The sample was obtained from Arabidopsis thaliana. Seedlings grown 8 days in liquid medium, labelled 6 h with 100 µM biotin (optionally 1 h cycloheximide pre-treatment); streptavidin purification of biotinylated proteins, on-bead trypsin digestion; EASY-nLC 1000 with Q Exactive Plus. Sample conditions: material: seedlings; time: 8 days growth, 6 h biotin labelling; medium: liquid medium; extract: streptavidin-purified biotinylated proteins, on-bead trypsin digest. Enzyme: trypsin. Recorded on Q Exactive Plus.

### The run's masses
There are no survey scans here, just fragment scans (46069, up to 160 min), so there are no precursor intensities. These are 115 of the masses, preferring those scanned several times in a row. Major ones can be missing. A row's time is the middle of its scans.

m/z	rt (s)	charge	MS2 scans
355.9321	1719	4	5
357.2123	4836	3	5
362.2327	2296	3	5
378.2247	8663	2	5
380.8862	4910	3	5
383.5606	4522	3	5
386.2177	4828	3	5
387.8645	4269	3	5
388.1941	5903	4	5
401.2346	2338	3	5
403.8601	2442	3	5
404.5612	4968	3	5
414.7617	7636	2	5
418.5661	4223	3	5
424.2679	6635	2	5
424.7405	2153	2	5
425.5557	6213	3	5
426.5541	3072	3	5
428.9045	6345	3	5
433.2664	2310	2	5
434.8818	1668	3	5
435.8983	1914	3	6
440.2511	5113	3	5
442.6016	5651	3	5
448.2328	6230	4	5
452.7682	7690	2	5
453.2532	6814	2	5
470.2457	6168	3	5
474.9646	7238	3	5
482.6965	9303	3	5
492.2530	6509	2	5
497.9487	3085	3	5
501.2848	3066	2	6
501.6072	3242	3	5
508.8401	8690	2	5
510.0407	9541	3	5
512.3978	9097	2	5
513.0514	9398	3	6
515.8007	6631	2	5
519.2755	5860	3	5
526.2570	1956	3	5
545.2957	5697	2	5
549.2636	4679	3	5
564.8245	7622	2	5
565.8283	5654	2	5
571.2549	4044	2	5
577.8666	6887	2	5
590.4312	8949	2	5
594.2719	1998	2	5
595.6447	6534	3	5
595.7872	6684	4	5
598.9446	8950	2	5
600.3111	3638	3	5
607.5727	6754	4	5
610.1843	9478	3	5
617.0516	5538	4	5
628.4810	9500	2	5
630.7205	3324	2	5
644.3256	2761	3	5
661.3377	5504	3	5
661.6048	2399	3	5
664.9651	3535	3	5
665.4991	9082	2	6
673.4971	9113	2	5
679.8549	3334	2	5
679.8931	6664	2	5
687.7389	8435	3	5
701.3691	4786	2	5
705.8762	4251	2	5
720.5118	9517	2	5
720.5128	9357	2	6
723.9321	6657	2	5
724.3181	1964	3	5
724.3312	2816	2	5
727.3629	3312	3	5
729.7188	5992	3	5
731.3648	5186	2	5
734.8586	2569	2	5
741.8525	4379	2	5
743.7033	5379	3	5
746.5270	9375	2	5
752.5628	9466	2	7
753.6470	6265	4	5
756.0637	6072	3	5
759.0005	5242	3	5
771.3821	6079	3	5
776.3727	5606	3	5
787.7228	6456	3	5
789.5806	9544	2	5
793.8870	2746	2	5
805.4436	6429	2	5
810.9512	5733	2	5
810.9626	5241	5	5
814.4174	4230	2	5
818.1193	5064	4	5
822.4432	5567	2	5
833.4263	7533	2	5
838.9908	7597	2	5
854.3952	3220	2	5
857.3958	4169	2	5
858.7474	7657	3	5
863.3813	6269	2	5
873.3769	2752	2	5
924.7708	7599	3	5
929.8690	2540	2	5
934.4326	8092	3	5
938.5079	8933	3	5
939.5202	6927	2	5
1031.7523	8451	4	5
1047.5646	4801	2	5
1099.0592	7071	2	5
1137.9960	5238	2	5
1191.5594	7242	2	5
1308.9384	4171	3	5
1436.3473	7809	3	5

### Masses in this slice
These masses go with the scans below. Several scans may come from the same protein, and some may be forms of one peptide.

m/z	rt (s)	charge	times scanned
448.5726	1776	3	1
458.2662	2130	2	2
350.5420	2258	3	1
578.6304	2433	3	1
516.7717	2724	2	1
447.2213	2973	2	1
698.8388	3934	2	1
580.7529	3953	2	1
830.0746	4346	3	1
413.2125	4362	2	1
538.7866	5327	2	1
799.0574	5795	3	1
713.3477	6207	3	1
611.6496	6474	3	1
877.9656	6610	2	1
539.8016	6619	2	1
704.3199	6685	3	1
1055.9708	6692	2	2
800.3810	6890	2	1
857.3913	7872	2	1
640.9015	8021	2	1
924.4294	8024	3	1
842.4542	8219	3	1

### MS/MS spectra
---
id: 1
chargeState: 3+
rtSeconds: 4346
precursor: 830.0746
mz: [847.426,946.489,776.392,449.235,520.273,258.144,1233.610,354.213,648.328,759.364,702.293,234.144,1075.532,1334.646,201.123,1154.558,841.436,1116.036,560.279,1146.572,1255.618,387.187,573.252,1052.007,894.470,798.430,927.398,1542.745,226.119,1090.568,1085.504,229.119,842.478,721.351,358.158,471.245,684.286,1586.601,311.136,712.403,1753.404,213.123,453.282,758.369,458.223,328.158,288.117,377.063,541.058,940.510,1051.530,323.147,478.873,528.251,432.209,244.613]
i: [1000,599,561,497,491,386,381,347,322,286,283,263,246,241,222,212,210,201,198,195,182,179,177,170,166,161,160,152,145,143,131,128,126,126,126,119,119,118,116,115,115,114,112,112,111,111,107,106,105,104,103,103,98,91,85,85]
ID: TGVEADEPQKVTSAEVAQQASQSK [0.99]
Ion assignments: int. VT (201.123); int. PQ (226.119); y2 (234.144); b3 (258.144); int. SAE (288.117); int. AQQ (328.158); int. PQK (354.213); b4 (387.187); y4-NH3 (432.209); y4 (449.235); int. PQKV (453.282); b5 (458.223); y5 (520.273); b10 2+ (528.251); b6 (573.252); y6 (648.328); b7-H2O (684.286); b7 (702.293); y7-H2O (758.369); y7-NH3 (759.364); y7 (776.392); y8 (847.426); b9 (927.398); y9 (946.489); y20 2+ (1051.530); y10 (1075.532); y21 2+ (1116.036); y11 (1146.572); b11 (1154.558); y12 (1233.610); b12 (1255.618); y13 (1334.646); b15 (1542.745)
Likely interfering peptide: DIELVM[Oxidation]TQAGVSKPR, 2+, precursor 830.44. Ions: b2 (229.119); b3 (358.158); b4 (471.245); y8 (842.478); y10 (1090.568)

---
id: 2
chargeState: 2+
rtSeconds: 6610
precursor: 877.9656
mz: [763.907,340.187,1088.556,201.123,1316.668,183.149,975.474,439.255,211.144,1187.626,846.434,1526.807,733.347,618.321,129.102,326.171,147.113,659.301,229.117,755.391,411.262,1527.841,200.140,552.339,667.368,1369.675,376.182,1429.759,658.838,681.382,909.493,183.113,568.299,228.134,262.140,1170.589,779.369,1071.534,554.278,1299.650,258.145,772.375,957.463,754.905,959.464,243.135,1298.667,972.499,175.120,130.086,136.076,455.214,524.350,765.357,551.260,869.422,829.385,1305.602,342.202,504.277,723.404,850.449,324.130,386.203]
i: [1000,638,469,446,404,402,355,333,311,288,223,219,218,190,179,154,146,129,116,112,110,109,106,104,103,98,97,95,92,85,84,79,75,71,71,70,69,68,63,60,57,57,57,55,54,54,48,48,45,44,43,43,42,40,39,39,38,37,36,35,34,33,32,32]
ID: DIPIEVLELDNKNDK [0.99]
Ion assignments: y1-H2O (129.102); y1-NH3 (130.086); y1 (147.113); int. IP-CO (183.149); a2 (201.123); int. IP (211.144); b2 (229.117); int. IE (243.135); y2 (262.140); b3 (326.171); int. PIE (340.187); int. IEV (342.202); y3 (376.182); a4 (411.262); b4 (439.255); y4 (504.277); int. PIEVL (552.339); b5 (568.299); y5 (618.321); y11 2+ (658.838); b6 (667.368); int. PIEVLE (681.382); y6 (733.347); y13-H2O 2+ (754.905); y13-NH3 2+ (755.391); y13 2+ (763.907); y7 (846.434); b8 (909.493); y8-H2O (957.463); y8 (975.474); y9-NH3 (1071.534); y9 (1088.556); y10 (1187.626); y11-H2O (1298.667); y11-NH3 (1299.650); y11 (1316.668); y12 (1429.759); y13 (1526.807)

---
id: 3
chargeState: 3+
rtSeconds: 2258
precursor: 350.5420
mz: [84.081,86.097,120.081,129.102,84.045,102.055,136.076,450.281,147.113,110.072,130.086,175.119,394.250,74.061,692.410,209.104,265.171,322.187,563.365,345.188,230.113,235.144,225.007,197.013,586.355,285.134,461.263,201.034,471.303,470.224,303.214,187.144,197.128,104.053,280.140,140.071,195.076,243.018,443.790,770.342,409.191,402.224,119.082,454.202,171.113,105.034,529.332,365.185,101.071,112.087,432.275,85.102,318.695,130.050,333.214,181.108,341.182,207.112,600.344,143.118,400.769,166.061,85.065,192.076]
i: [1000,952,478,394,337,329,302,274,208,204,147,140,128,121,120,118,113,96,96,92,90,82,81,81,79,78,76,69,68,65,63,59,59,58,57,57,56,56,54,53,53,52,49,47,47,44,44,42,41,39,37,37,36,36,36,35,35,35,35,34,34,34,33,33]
ID: KTQEIFRK [0.99]
Ion assignments: y1 2+ (74.061); imm(E-H2O) (84.045); imm(K-NH3) (84.081); imm(L/I) (86.097); imm(Q) (101.071); imm(E) (102.055); imm(R-NH3) (112.087); imm(F) (120.081); y1-H2O (129.102); y1-NH3 (130.086); y1 (147.113); y2 (303.214); b3-NH3 (341.182); y6-NH3 2+ (402.224); y3-H2O (432.275); y3 (450.281); y7 2+ (461.263); b4-NH3 (470.224); y4 (563.365); b5 (600.344); y5 (692.410)

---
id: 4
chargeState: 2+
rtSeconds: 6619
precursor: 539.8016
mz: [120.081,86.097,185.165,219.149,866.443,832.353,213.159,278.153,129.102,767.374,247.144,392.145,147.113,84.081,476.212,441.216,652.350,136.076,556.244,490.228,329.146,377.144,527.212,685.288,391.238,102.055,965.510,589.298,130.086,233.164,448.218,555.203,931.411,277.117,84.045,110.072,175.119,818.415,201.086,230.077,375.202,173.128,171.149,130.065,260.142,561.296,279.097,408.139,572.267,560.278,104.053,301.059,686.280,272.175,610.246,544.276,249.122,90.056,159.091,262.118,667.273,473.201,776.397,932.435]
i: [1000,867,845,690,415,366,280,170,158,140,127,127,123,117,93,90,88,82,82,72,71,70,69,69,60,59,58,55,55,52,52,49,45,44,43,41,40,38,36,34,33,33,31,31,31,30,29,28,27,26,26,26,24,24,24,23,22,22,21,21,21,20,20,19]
ID: LVVDNFLMK [0.99]
Ion assignments: imm(K-NH3) (84.081); imm(L/I) (86.097); imm(M) (104.053); imm(F) (120.081); y1-H2O (129.102); y1-NH3 (130.086); y1 (147.113); a2 (185.165); b2 (213.159); int. DN (230.077); y2-H2O (260.142); int. NF (262.118); y2 (278.153); int. VDN (329.146); int. NFL (375.202); int. DNF (377.144); y3 (391.238); int. VDNF (476.212); int. DNFL (490.228); y5 (652.350); y6 (767.374); y7 (866.443); y8 (965.510)

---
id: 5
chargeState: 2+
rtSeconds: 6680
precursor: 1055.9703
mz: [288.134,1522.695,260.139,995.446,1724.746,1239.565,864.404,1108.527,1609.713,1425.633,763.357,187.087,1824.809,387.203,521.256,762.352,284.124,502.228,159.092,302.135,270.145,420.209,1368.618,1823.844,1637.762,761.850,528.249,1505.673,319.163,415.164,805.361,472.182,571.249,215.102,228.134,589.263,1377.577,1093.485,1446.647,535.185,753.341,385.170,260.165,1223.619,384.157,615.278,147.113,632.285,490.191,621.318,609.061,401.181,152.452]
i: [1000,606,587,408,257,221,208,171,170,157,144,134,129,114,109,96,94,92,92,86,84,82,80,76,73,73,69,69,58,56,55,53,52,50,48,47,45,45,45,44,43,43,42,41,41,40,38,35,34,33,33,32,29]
ID: TWVDSPGEMIMTNQTTGDK [0.99]
Ion assignments: y1 (147.113); imm(W) (159.092); int. VD (215.102); a2 (260.139); int. PGE (284.124); b2 (288.134); y3-NH3 (302.135); y3 (319.163); b3 (387.203); int. WVD (401.181); int. PGEM (415.164); y4 (420.209); b4 (502.228); y5 (521.256); int. PGEMI (528.249); b5-H2O (571.249); b5 (589.263); y6-NH3 (632.285); y14-NH3 2+ (753.341); y14 2+ (761.850); y14 2+ iso1 (762.352); y7 (763.357); y15 2+ (805.361); y8 (864.404); y9 (995.446); y10 (1108.527); y11 (1239.565); y12 (1368.618); y13 (1425.633); y14-NH3 (1505.673); y14 (1522.695); y15 (1609.713); y16 (1724.746)

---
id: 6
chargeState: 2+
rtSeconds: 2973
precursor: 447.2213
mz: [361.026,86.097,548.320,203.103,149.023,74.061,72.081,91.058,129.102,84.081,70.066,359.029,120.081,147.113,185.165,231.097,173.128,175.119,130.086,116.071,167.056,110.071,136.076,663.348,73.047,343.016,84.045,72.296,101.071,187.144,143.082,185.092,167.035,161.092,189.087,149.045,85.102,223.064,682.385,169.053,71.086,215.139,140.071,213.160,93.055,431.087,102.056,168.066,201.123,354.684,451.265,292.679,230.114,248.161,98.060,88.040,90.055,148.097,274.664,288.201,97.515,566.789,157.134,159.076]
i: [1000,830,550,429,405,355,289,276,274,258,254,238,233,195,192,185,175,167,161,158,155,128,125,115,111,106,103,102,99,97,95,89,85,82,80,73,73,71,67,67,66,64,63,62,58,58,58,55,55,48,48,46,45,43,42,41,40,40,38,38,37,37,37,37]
ID: TEDPYLR [0.99]
Ion assignments: imm(P) (70.066); a1 (74.061); imm(E-H2O) (84.045); imm(L/I) (86.097); imm(D) (88.040); imm(E) (102.056); imm(Y) (136.076); y1 (175.119); a2 (203.103); b2 (231.097); y4 2+ (274.664); y2 (288.201); y3 (451.265); y4 (548.320); y5 (663.348)

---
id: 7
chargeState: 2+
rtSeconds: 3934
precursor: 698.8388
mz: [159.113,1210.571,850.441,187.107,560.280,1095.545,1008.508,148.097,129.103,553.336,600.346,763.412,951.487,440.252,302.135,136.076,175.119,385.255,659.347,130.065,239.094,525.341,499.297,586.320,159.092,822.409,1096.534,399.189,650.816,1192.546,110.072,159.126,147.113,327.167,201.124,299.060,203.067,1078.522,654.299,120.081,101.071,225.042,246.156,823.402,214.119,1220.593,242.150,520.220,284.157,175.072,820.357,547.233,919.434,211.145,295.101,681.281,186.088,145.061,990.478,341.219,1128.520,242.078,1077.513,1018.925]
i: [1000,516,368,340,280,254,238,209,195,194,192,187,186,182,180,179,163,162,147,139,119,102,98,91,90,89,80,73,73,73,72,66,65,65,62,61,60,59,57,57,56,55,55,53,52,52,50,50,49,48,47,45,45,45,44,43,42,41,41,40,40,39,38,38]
ID: SVDSGTSYTNPIR [0.99]
Ion assignments: imm(Y) (136.076); int. SG (145.061); a2 (159.113); int. DS-CO (175.072); y1 (175.119); b2 (187.107); int. DS (203.067); int. PI (211.145); b3 (302.135); y3 (385.255); y4 (499.297); b6 (547.233); y5 (600.346); y6 (763.412); y7 (850.441); y8 (951.487); y9 (1008.508); y10-NH3 (1078.522); y10 (1095.545); y11 (1210.571)

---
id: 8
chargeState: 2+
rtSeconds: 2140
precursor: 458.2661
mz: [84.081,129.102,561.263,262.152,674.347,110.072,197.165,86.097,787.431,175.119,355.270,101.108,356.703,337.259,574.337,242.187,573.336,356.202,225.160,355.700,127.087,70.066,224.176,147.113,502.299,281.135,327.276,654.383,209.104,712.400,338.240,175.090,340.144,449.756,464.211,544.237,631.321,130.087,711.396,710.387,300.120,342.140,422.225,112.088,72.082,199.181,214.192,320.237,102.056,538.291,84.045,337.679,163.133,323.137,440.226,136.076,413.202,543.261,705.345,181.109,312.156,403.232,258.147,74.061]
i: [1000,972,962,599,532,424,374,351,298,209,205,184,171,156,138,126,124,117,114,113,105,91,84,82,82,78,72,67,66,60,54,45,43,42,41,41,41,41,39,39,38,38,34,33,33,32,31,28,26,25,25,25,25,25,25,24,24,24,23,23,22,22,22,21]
ID: KLLPSDSR [0.99]
Ion assignments: imm(P) (70.066); imm(K-NH3) (84.081); imm(L/I) (86.097); a1 (101.108); imm(R-NH3) (112.088); y1 (175.119); a2 (214.192); b2-H2O (224.176); b2-NH3 (225.160); b2 (242.187); y2 (262.152); y5 2+ (281.135); int. PSD (300.120); a3 (327.276); b3-H2O (337.259); y6 2+ (337.679); b3-NH3 (338.240); b3 (355.270); int. LPSD (413.202); precursor-NH3 2+ (449.756); y4 (464.211); y5-NH3 (544.237); y5 (561.263); b6 (654.383); y6 (674.347); y7 (787.431)

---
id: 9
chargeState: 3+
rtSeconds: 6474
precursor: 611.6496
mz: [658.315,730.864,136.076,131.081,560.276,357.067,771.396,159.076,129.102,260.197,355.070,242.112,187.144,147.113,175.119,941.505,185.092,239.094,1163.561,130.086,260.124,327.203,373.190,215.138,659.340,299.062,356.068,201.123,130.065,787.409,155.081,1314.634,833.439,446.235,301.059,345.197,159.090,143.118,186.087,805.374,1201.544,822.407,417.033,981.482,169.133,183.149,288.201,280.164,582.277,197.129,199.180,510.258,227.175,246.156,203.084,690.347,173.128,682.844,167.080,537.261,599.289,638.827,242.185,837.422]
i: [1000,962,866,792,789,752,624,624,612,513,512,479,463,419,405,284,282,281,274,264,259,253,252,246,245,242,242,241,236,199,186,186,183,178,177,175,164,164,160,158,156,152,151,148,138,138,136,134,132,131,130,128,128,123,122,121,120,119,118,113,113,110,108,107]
ID: SATLPSITEKDWEDIK [0.99]
Ion assignments: y1-H2O (129.102); y1-NH3 (130.086); a2 (131.081); y1 (147.113); b2 (159.076); imm(W) (159.090); b3-H2O (242.112); y2-H2O (242.185); b3 (260.124); y2 (260.197); y9 2+ (582.277); y10 2+ (638.827); y5 (690.347); y12 2+ (730.864); y13 2+ (787.409); y6 (805.374); y9 (1163.561)

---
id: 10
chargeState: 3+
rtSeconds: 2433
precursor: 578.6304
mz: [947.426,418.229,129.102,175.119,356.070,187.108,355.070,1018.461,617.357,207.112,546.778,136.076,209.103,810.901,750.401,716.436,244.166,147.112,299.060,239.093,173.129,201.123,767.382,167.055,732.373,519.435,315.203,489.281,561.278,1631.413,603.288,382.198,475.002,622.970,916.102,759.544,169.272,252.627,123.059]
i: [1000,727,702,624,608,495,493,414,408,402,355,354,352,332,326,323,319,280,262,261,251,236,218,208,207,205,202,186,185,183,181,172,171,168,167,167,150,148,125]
ID: AYNRPSEEAVAKPSSK [0.90]
Ion assignments: y1-H2O (129.102); imm(Y) (136.076); y1 (147.112); a2 (207.112); y4 (418.229); y6 (617.357); y7 (716.436); y14 2+ (750.401); b8 (947.426); b9 (1018.461)

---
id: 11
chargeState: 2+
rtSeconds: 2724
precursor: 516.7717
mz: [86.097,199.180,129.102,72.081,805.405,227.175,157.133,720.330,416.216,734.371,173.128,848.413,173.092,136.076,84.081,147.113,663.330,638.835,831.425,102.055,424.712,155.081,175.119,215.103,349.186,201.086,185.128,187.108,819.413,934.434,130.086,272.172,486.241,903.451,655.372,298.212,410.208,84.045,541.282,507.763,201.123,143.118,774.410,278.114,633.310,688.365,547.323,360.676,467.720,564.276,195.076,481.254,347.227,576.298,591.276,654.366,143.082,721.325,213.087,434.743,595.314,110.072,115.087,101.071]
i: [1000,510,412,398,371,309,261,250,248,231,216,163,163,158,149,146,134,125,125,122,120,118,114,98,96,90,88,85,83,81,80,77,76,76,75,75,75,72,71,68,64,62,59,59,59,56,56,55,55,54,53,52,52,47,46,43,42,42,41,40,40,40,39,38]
ID: ALKEEWEK [0.99]
Ion assignments: imm(E-H2O) (84.045); imm(K-NH3) (84.081); imm(L/I) (86.097); imm(E) (102.055); y1-H2O (129.102); y1-NH3 (130.086); y1 (147.113); a2 (157.133); b2 (185.128); y6 2+ (424.712); y7 2+ (481.254); precursor-H2O 2+ (507.763); y4 (591.276); y6 (848.413)
Likely interfering peptide: LLAASGGDTVK, 2+, precursor 516.29. Ions: b2 (227.175); b3 (298.212); y3 (347.227); y6 (576.298); y7 (663.330); y8 (734.371); y9 (805.405)

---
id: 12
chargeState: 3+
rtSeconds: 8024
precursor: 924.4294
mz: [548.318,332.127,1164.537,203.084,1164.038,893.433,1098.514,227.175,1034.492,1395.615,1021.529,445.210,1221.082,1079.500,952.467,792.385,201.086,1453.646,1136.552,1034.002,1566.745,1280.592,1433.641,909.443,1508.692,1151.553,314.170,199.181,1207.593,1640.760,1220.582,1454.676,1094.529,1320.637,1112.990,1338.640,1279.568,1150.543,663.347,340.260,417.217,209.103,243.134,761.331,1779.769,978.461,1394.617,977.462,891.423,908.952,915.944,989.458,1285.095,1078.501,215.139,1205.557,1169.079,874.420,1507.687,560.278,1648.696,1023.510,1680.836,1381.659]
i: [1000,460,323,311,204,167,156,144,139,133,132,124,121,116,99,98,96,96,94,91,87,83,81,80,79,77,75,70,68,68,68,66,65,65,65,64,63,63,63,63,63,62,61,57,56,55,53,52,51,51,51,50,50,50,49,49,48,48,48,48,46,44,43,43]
ID: MAELMEYSHLLDMADKTEDPYLR [0.99]
Ion assignments: int. LL-CO (199.181); int. AE (201.086); b2 (203.084); int. EL-CO (215.139); int. LL (227.175); int. EL (243.134); int. AEL (314.170); b3 (332.127); a4 (417.217); b4 (445.210); y4 (548.318); y9-NH3 2+ (560.278); y5 (663.347); y6 (792.385); y7 (893.433); y15 2+ (908.952); y16 2+ (952.467); y8 (1021.529); y17 2+ (1034.002); y18 2+ (1098.514); y9 (1136.552); y19 2+ (1164.038); y19 2+ iso1 (1164.537); y10 (1207.593); y20 2+ (1220.582); y20 2+ iso1 (1221.082); y21 2+ (1285.095); y22 2+ (1320.637); y11 (1338.640); b12 (1433.641); y12 (1453.646); y13 (1566.745)

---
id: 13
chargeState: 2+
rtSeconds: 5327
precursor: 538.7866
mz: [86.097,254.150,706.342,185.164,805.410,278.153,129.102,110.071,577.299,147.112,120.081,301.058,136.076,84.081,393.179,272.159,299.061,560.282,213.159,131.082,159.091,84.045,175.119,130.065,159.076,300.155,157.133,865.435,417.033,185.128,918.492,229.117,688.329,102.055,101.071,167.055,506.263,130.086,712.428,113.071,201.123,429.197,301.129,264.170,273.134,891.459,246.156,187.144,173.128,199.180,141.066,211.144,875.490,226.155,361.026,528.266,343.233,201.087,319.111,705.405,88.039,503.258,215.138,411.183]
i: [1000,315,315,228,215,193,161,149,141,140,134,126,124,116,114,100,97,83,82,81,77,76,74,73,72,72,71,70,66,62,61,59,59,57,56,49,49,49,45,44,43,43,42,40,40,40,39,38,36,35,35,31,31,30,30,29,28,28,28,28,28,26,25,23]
ID: GTLVEAIDMK [0.99]
Ion assignments: imm(E-H2O) (84.045); imm(K-NH3) (84.081); imm(L/I) (86.097); imm(D) (88.039); imm(E) (102.055); y1-H2O (129.102); y1-NH3 (130.086); a2 (131.082); b2-H2O (141.066); y1 (147.112); int. AI-CO (157.133); b2 (159.076); int. AI (185.128); int. LV-CO (185.164); int. TL-CO (187.144); int. EA (201.087); int. VE-CO (201.123); int. LV (213.159); int. TL (215.138); int. VE (229.117); b3-H2O (254.150); b3 (272.159); y2 (278.153); int. VEA (300.155); y3 (393.179); int. EAID (429.197); y4 (506.263); y5 (577.299); y6-H2O (688.329); y6 (706.342); y7 (805.410); y8 (918.492)

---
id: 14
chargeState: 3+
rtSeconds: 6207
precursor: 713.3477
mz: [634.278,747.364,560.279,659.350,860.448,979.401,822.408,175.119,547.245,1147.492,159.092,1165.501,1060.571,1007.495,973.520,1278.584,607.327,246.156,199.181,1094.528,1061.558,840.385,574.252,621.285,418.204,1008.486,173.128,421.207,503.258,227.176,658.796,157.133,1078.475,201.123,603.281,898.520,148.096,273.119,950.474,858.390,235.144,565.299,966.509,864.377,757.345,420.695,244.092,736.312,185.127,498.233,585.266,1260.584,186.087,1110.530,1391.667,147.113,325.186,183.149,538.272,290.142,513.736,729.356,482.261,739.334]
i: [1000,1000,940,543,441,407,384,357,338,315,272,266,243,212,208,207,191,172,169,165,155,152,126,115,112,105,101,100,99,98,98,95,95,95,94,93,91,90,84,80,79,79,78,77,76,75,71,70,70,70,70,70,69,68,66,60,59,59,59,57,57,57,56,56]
ID: KYEAEDQDVSLLLSEQDR [0.99]
Ion assignments: int. SL-CO (173.128); y1 (175.119); int. LL-CO (199.181); int. SL (201.123); int. LL (227.176); int. DQ (244.092); y2-NH3 (273.119); y2 (290.142); y3 (418.204); b3 (421.207); y4 (547.245); b10-H2O 2+ (574.252); b5-H2O (603.281); b5 (621.285); y5 (634.278); y6-H2O (729.356); b6 (736.312); y6 (747.364); y7 (860.448); b7 (864.377); y8 (973.520); b8 (979.401); y9 (1060.571); b9 (1078.475); b10-H2O (1147.492); b10 (1165.501); b11-H2O (1260.584); b11 (1278.584); b12 (1391.667)

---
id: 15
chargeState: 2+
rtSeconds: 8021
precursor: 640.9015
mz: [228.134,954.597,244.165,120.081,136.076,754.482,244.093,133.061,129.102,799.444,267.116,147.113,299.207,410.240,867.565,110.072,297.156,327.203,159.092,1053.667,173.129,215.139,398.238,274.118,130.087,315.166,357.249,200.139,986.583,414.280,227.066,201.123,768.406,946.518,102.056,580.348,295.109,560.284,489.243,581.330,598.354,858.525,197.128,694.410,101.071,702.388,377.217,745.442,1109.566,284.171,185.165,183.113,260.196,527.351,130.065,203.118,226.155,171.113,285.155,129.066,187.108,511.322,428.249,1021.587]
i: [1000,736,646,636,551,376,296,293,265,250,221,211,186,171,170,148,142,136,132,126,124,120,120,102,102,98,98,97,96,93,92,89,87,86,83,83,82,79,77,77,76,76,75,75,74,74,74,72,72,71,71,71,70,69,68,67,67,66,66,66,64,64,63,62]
ID: GGLVSILNLGLPK [0.99]
Ion assignments: y1-H2O (129.102); y1-NH3 (130.087); y1 (147.113); a3 (200.139); y2-H2O (226.155); b3 (228.134); y2 (244.165); int. NLG (285.155); a4 (299.207); b4 (327.203); y3 (357.249); int. LNLG (398.238); int. SILN (428.249); y5 (527.351); y7 (754.482); y8 (867.565); y9 (954.597); y10 (1053.667)

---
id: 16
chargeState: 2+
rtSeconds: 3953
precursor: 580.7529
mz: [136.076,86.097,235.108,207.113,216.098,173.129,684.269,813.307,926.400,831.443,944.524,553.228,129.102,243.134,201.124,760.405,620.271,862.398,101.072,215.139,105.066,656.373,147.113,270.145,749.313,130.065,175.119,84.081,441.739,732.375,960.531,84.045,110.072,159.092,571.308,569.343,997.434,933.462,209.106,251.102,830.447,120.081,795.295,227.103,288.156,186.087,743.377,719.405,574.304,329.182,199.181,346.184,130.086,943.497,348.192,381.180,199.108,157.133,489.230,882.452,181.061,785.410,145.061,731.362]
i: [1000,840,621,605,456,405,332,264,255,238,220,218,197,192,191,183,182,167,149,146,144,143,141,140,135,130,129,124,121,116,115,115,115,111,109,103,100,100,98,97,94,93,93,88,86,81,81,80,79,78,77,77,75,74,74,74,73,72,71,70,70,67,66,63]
ID: YALEMGDM[Oxidation]SK [0.99]
Ion assignments: imm(E-H2O) (84.045); imm(K-NH3) (84.081); imm(L/I) (86.097); y1-H2O (129.102); y1-NH3 (130.086); imm(Y) (136.076); y1 (147.113); a2 (207.113); int. LE-CO (215.139); b2 (235.108); int. LE (243.134); b3 (348.192); y3 (381.180); y5-CH4SO (489.230); y5 (553.228); y6-CH4SO (620.271); y6 (684.269); y7-CH4SO (749.313); y7-H2O (795.295); y7 (813.307); y8-CH4SO (862.398); y8 (926.400); y9 (997.434)

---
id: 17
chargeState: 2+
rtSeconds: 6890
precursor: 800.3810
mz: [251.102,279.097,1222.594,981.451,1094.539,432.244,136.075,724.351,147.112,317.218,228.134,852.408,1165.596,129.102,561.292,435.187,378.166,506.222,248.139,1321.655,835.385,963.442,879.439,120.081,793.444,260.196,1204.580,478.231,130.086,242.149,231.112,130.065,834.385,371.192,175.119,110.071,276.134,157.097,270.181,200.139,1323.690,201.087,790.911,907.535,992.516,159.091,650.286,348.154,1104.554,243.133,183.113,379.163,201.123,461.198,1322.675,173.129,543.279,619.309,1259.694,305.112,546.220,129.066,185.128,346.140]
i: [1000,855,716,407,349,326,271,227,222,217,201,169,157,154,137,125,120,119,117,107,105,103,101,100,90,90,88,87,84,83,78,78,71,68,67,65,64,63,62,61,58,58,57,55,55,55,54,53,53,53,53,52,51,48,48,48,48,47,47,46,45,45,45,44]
ID: DYVGALEQYEN[Deamidated]GIK [0.99]
Ion assignments: int. GA (129.066); y1-H2O (129.102); y1-NH3 (130.086); imm(Y) (136.075); y1 (147.112); int. VG (157.097); int. AL (185.128); int. VGA (228.134); int. GAL (242.149); int. LE (243.133); a2 (251.102); y2 (260.196); b2 (279.097); y3 (317.218); int. LEQ (371.192); b3 (378.166); y4 (432.244); b4 (435.187); a5 (478.231); b5 (506.222); y5-H2O (543.279); y5 (561.292); b6 (619.309); y6 (724.351); y7-NH3 (835.385); y7 (852.408); y8-H2O (963.442); y8 (981.451); y9 (1094.539); y11-H2O (1204.580); y11 (1222.594); y12 (1321.655)

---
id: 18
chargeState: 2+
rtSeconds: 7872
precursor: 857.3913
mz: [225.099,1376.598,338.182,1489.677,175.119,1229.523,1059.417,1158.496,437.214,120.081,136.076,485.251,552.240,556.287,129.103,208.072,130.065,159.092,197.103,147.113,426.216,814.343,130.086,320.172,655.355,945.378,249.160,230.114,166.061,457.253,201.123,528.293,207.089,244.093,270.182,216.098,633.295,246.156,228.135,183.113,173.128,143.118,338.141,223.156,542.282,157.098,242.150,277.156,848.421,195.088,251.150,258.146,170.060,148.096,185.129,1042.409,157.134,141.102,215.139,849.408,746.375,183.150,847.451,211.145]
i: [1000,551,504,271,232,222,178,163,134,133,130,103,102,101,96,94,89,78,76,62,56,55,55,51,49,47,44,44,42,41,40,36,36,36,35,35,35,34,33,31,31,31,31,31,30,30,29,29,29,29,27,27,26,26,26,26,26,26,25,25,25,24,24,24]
ID: SHIFAVNMFDDFDR [0.99]
Ion assignments: imm(F) (120.081); y1 (175.119); a2 (197.103); b2-H2O (207.089); int. HI-CO (223.156); b2 (225.099); int. HI (251.150); b3-H2O (320.172); b3 (338.182); y3 (437.214); a4 (457.253); b4 (485.251); a5 (528.293); y4 (552.240); b5 (556.287); b6 (655.355); y6 (814.343); y7 (945.378); y8 (1059.417); y9 (1158.496); y10 (1229.523); y11 (1376.598); y12 (1489.677)

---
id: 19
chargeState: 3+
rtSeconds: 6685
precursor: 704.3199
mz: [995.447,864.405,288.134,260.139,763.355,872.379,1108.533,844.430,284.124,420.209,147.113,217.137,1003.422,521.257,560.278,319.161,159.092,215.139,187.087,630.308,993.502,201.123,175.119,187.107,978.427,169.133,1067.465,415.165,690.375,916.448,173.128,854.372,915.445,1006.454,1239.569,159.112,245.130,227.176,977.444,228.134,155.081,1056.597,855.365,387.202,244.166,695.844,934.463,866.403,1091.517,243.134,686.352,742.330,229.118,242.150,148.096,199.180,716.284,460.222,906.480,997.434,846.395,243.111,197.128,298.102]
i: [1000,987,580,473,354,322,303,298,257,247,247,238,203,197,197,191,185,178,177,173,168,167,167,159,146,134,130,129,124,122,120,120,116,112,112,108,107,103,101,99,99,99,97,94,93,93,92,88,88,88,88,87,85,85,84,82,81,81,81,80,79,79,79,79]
Same neutral mass as scan 5, in a different charge state and at about the same time. The peaks in common include scan 5's y3, y4, y5, y7, y8, y9, y10 and y11.
ID: TWVDSPGEMIMTNQTTGDK [0.99]
Ion assignments: y1 (147.113); int. PG (155.081); imm(W) (159.092); int. MI-CO (217.137); int. NQ (243.111); int. MI (245.130); a2 (260.139); int. PGE (284.124); b2 (288.134); y3 (319.161); b3 (387.202); int. PGEM (415.165); y4 (420.209); int. IMTN (460.222); y5 (521.257); y7 (763.355); y8-H2O (846.395); b8-H2O (854.372); y8 (864.405); b8 (872.379); y9-H2O (977.444); y9-NH3 (978.427); y9 (995.447); b9 (1003.422); y10 (1108.533); y11 (1239.569)

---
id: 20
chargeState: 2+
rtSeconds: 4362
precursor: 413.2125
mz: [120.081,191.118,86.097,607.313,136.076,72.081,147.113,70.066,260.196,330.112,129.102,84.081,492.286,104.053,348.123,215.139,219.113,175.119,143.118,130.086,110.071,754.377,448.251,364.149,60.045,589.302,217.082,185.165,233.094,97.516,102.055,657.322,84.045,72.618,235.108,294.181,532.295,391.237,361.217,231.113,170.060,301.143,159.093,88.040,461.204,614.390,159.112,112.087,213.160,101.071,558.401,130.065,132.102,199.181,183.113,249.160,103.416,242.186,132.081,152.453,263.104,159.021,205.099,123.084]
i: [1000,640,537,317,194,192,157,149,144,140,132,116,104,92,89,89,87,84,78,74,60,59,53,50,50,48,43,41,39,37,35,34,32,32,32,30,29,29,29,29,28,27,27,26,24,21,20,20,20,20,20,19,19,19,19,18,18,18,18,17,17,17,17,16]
ID: AFDTMLK [0.99]
Ion assignments: imm(K-NH3) (84.081); imm(L/I) (86.097); imm(D) (88.040); imm(M) (104.053); imm(F) (120.081); y1-H2O (129.102); y1-NH3 (130.086); y1 (147.113); a2 (191.118); int. TM-CO (205.099); int. DT (217.082); b2 (219.113); int. TM (233.094); int. FD-CO (235.108); y2-H2O (242.186); y2 (260.196); int. FD (263.104); int. DTM-H2O (330.112); int. DTM (348.123); int. FDT (364.149); y3 (391.237); int. DTML (461.204); y4 (492.286); y5-H2O (589.302); y5 (607.313); y6 (754.377)

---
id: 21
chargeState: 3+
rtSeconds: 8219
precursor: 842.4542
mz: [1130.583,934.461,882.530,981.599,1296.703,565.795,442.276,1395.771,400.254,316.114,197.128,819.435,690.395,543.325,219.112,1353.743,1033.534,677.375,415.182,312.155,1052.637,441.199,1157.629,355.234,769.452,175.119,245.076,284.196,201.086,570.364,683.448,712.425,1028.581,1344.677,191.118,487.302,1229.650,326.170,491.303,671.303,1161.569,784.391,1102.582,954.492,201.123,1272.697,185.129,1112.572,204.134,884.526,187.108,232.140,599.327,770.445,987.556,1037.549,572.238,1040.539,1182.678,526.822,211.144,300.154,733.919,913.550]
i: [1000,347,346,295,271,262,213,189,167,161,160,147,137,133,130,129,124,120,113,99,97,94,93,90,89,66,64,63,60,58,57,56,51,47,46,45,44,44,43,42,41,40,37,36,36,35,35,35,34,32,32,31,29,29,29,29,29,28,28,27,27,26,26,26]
ID: KLLDELGIVAEDVPVDEFTPLGR [0.99]
Ion assignments: y1 (175.119); int. VP (197.128); int. AE (201.086); int. PL (211.144); y2 (232.140); int. DE (245.076); int. LGI (284.196); int. ELG (300.154); int. DVP (312.155); int. AED (316.114); int. DELG (415.182); int. EDVP (441.199); y4 (442.276); b9 2+ (491.303); b10 2+ (526.822); y5 (543.325); y10 2+ (565.795); y6 (690.395); b6 (712.425); b7 (769.452); y7 (819.435); b8 (882.530); y8 (934.461); b9 (981.599); y9 (1033.534); b10 (1052.637); y10-H2O (1112.572); y10 (1130.583); y11 (1229.650); b12 (1296.703); y12 (1344.677); b13 (1395.771)
Likely interfering peptide: FALPVEDMVLGLPVGK, 2+, precursor 842.97. Ions: y2 (204.134); b2 (219.112); y4 (400.254); y6 (570.364); y7 (683.448); y9 (913.550); y10 (1028.581); y11 (1157.629); y13 (1353.743)

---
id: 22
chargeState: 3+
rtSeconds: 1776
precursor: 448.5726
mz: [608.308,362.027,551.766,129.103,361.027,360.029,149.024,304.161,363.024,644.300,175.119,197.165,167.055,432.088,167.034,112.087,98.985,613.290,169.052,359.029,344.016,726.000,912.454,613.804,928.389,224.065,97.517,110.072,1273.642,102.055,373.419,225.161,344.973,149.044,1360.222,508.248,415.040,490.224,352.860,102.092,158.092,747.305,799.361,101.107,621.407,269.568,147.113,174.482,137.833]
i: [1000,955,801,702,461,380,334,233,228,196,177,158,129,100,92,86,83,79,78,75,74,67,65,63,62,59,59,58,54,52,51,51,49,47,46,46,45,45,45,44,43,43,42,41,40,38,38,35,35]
ID: KLSSQRPGGEER [0.99]
Ion assignments: a1 (101.107); imm(E) (102.055); imm(R-NH3) (112.087); y1-NH3 (158.092); y1 (175.119); b2-NH3 (225.161); y2 (304.161); y4 (490.224); y9 2+ (508.248); y10 2+ (551.766); y11 2+ (608.308); y6 (644.300)

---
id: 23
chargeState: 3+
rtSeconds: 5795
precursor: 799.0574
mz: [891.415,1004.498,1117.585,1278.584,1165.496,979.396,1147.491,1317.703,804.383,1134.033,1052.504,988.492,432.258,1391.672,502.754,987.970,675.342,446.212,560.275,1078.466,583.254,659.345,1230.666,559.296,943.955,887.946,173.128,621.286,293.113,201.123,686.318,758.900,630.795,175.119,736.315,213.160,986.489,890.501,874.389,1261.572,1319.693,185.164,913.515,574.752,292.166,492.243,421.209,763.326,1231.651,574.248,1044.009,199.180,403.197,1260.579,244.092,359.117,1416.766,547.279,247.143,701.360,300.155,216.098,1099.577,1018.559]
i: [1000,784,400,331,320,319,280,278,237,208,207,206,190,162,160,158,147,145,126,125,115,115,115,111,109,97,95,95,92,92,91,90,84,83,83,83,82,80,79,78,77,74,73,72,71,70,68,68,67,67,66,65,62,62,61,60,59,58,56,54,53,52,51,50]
Compared with scan 14, this peptide measures about 257.13 Da heavier. Recurring here: that scan's b3, b5, b6, b8, b9, b10, b11 and b12. Shifted by that mass: scan 14's y1 to 432.258 (y3 here), y2 to 547.279 (y4 here), y3 to 675.342 (y5 here), y4 to 804.383 (y6 here), y5 to 891.415 (y7 here).
ID: KYEAEDQDVSLLLSEQDREK [0.99]
Ion assignments: int. SL-CO (173.128); int. SL (201.123); int. DQ-CO (216.098); int. DQ (244.092); b2 (292.166); int. YE (293.113); int. DQD (359.117); b3-H2O (403.197); b3 (421.209); y3 (432.258); y7 2+ (446.212); b4 (492.243); y8 2+ (502.754); y4 (547.279); y9 2+ (559.296); b10-H2O 2+ (574.248); b10-H2O 2+ iso1 (574.752); b10 2+ (583.254); b5 (621.286); b11-H2O 2+ (630.795); y11 2+ (659.345); y5 (675.342); b6 (736.315); y6 (804.383); y7-NH3 (874.389); y15 2+ (887.946); y7 (891.415); y16-NH3 2+ (943.955); b8 (979.396); y8-H2O (986.489); y17 2+ (987.970); y8 (1004.498); y18 2+ (1052.504); b9 (1078.466); y9-H2O (1099.577); y9 (1117.585); y19 2+ (1134.033); b10-H2O (1147.491); b10 (1165.496); y10 (1230.666); b11-H2O (1260.579); b11-NH3 (1261.572); b11 (1278.584); y11 (1317.703); b12 (1391.672); y12 (1416.766)

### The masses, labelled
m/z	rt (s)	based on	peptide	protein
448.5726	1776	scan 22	KLSSQRPGGEER	BIG5
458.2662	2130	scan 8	KLLPSDSR	ORP3B
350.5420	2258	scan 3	KTQEIFRK	BIG5
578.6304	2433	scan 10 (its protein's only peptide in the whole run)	AYNRPSEEAVAKPSSK	Protein RETICULATA-RELATED 1, chloroplastic (A0A654G4D5) (rests on one peptide)
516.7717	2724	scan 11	ALKEEWEK	TIF3B1
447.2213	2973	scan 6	TEDPYLR	ORP3B
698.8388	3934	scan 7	SVDSGTSYTNPIR	HAC1
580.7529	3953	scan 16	YALEMGDM[Oxidation]SK	ORP3B (or a close relative)
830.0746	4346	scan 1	TGVEADEPQKVTSAEVAQQASQSK	BIG5
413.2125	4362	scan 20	AFDTMLK	BIG5
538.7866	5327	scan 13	GTLVEAIDMK	IPP2
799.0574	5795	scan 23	KYEAEDQDVSLLLSEQDREK	TIF3B1
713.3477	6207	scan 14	KYEAEDQDVSLLLSEQDR	TIF3B1
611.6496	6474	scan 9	SATLPSITEKDWEDIK	PKP2
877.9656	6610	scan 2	DIPIEVLELDNKNDK	TIF3B1
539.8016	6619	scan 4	LVVDNFLMK	IPP2 (or a close relative)
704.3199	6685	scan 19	TWVDSPGEMIMTNQTTGDK	ORP3B
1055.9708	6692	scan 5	TWVDSPGEMIMTNQTTGDK	ORP3B
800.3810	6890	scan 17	DYVGALEQYEN[Deamidated]GIK	CLMP1
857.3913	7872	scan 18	SHIFAVNMFDDFDR	TIF3B1
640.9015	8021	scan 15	GGLVSILNLGLPK	BIG5
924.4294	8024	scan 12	MAELMEYSHLLDMADKTEDPYLR	ORP3B
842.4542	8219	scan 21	KLLDELGIVAEDVPVDEFTPLGR	IPP2

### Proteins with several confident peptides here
- Scans 1, 3, 15, 20 and 22: 5 peptides of Brefeldin A-inhibited guanine nucleotide-exchange protein 5 (BIG5, F4IXW2). These scans cover residues 10-16, 61-84, 771-795 and 812-819 of its 1739 residues.
- Scans 2, 11, 14, 18 and 23: 5 peptides of Eukaryotic translation initiation factor 3 subunit B (TIF3B1, Q9C5Z1). These scans cover residues 133-146, 448-462, 630-649 and 652-659 of its 712 residues.
- Scans 4, 13 and 21: 3 peptides of Isopentenyl-diphosphate Delta-isomerase II, chloroplastic (IPP2, Q42553). These scans cover residues 164-186, 254-262 and 270-279 of its 284 residues. 1 of the peptides could also come from a close relative.
- Scans 5, 6, 8, 12, 16 and 19: 5 peptides of Oxysterol-binding protein-related protein 3B (ORP3B, Q9SR33). These scans cover residues 106-128, 242-260, 351-358 and 364-373 of its 458 residues. 1 of the peptides could also come from a close relative.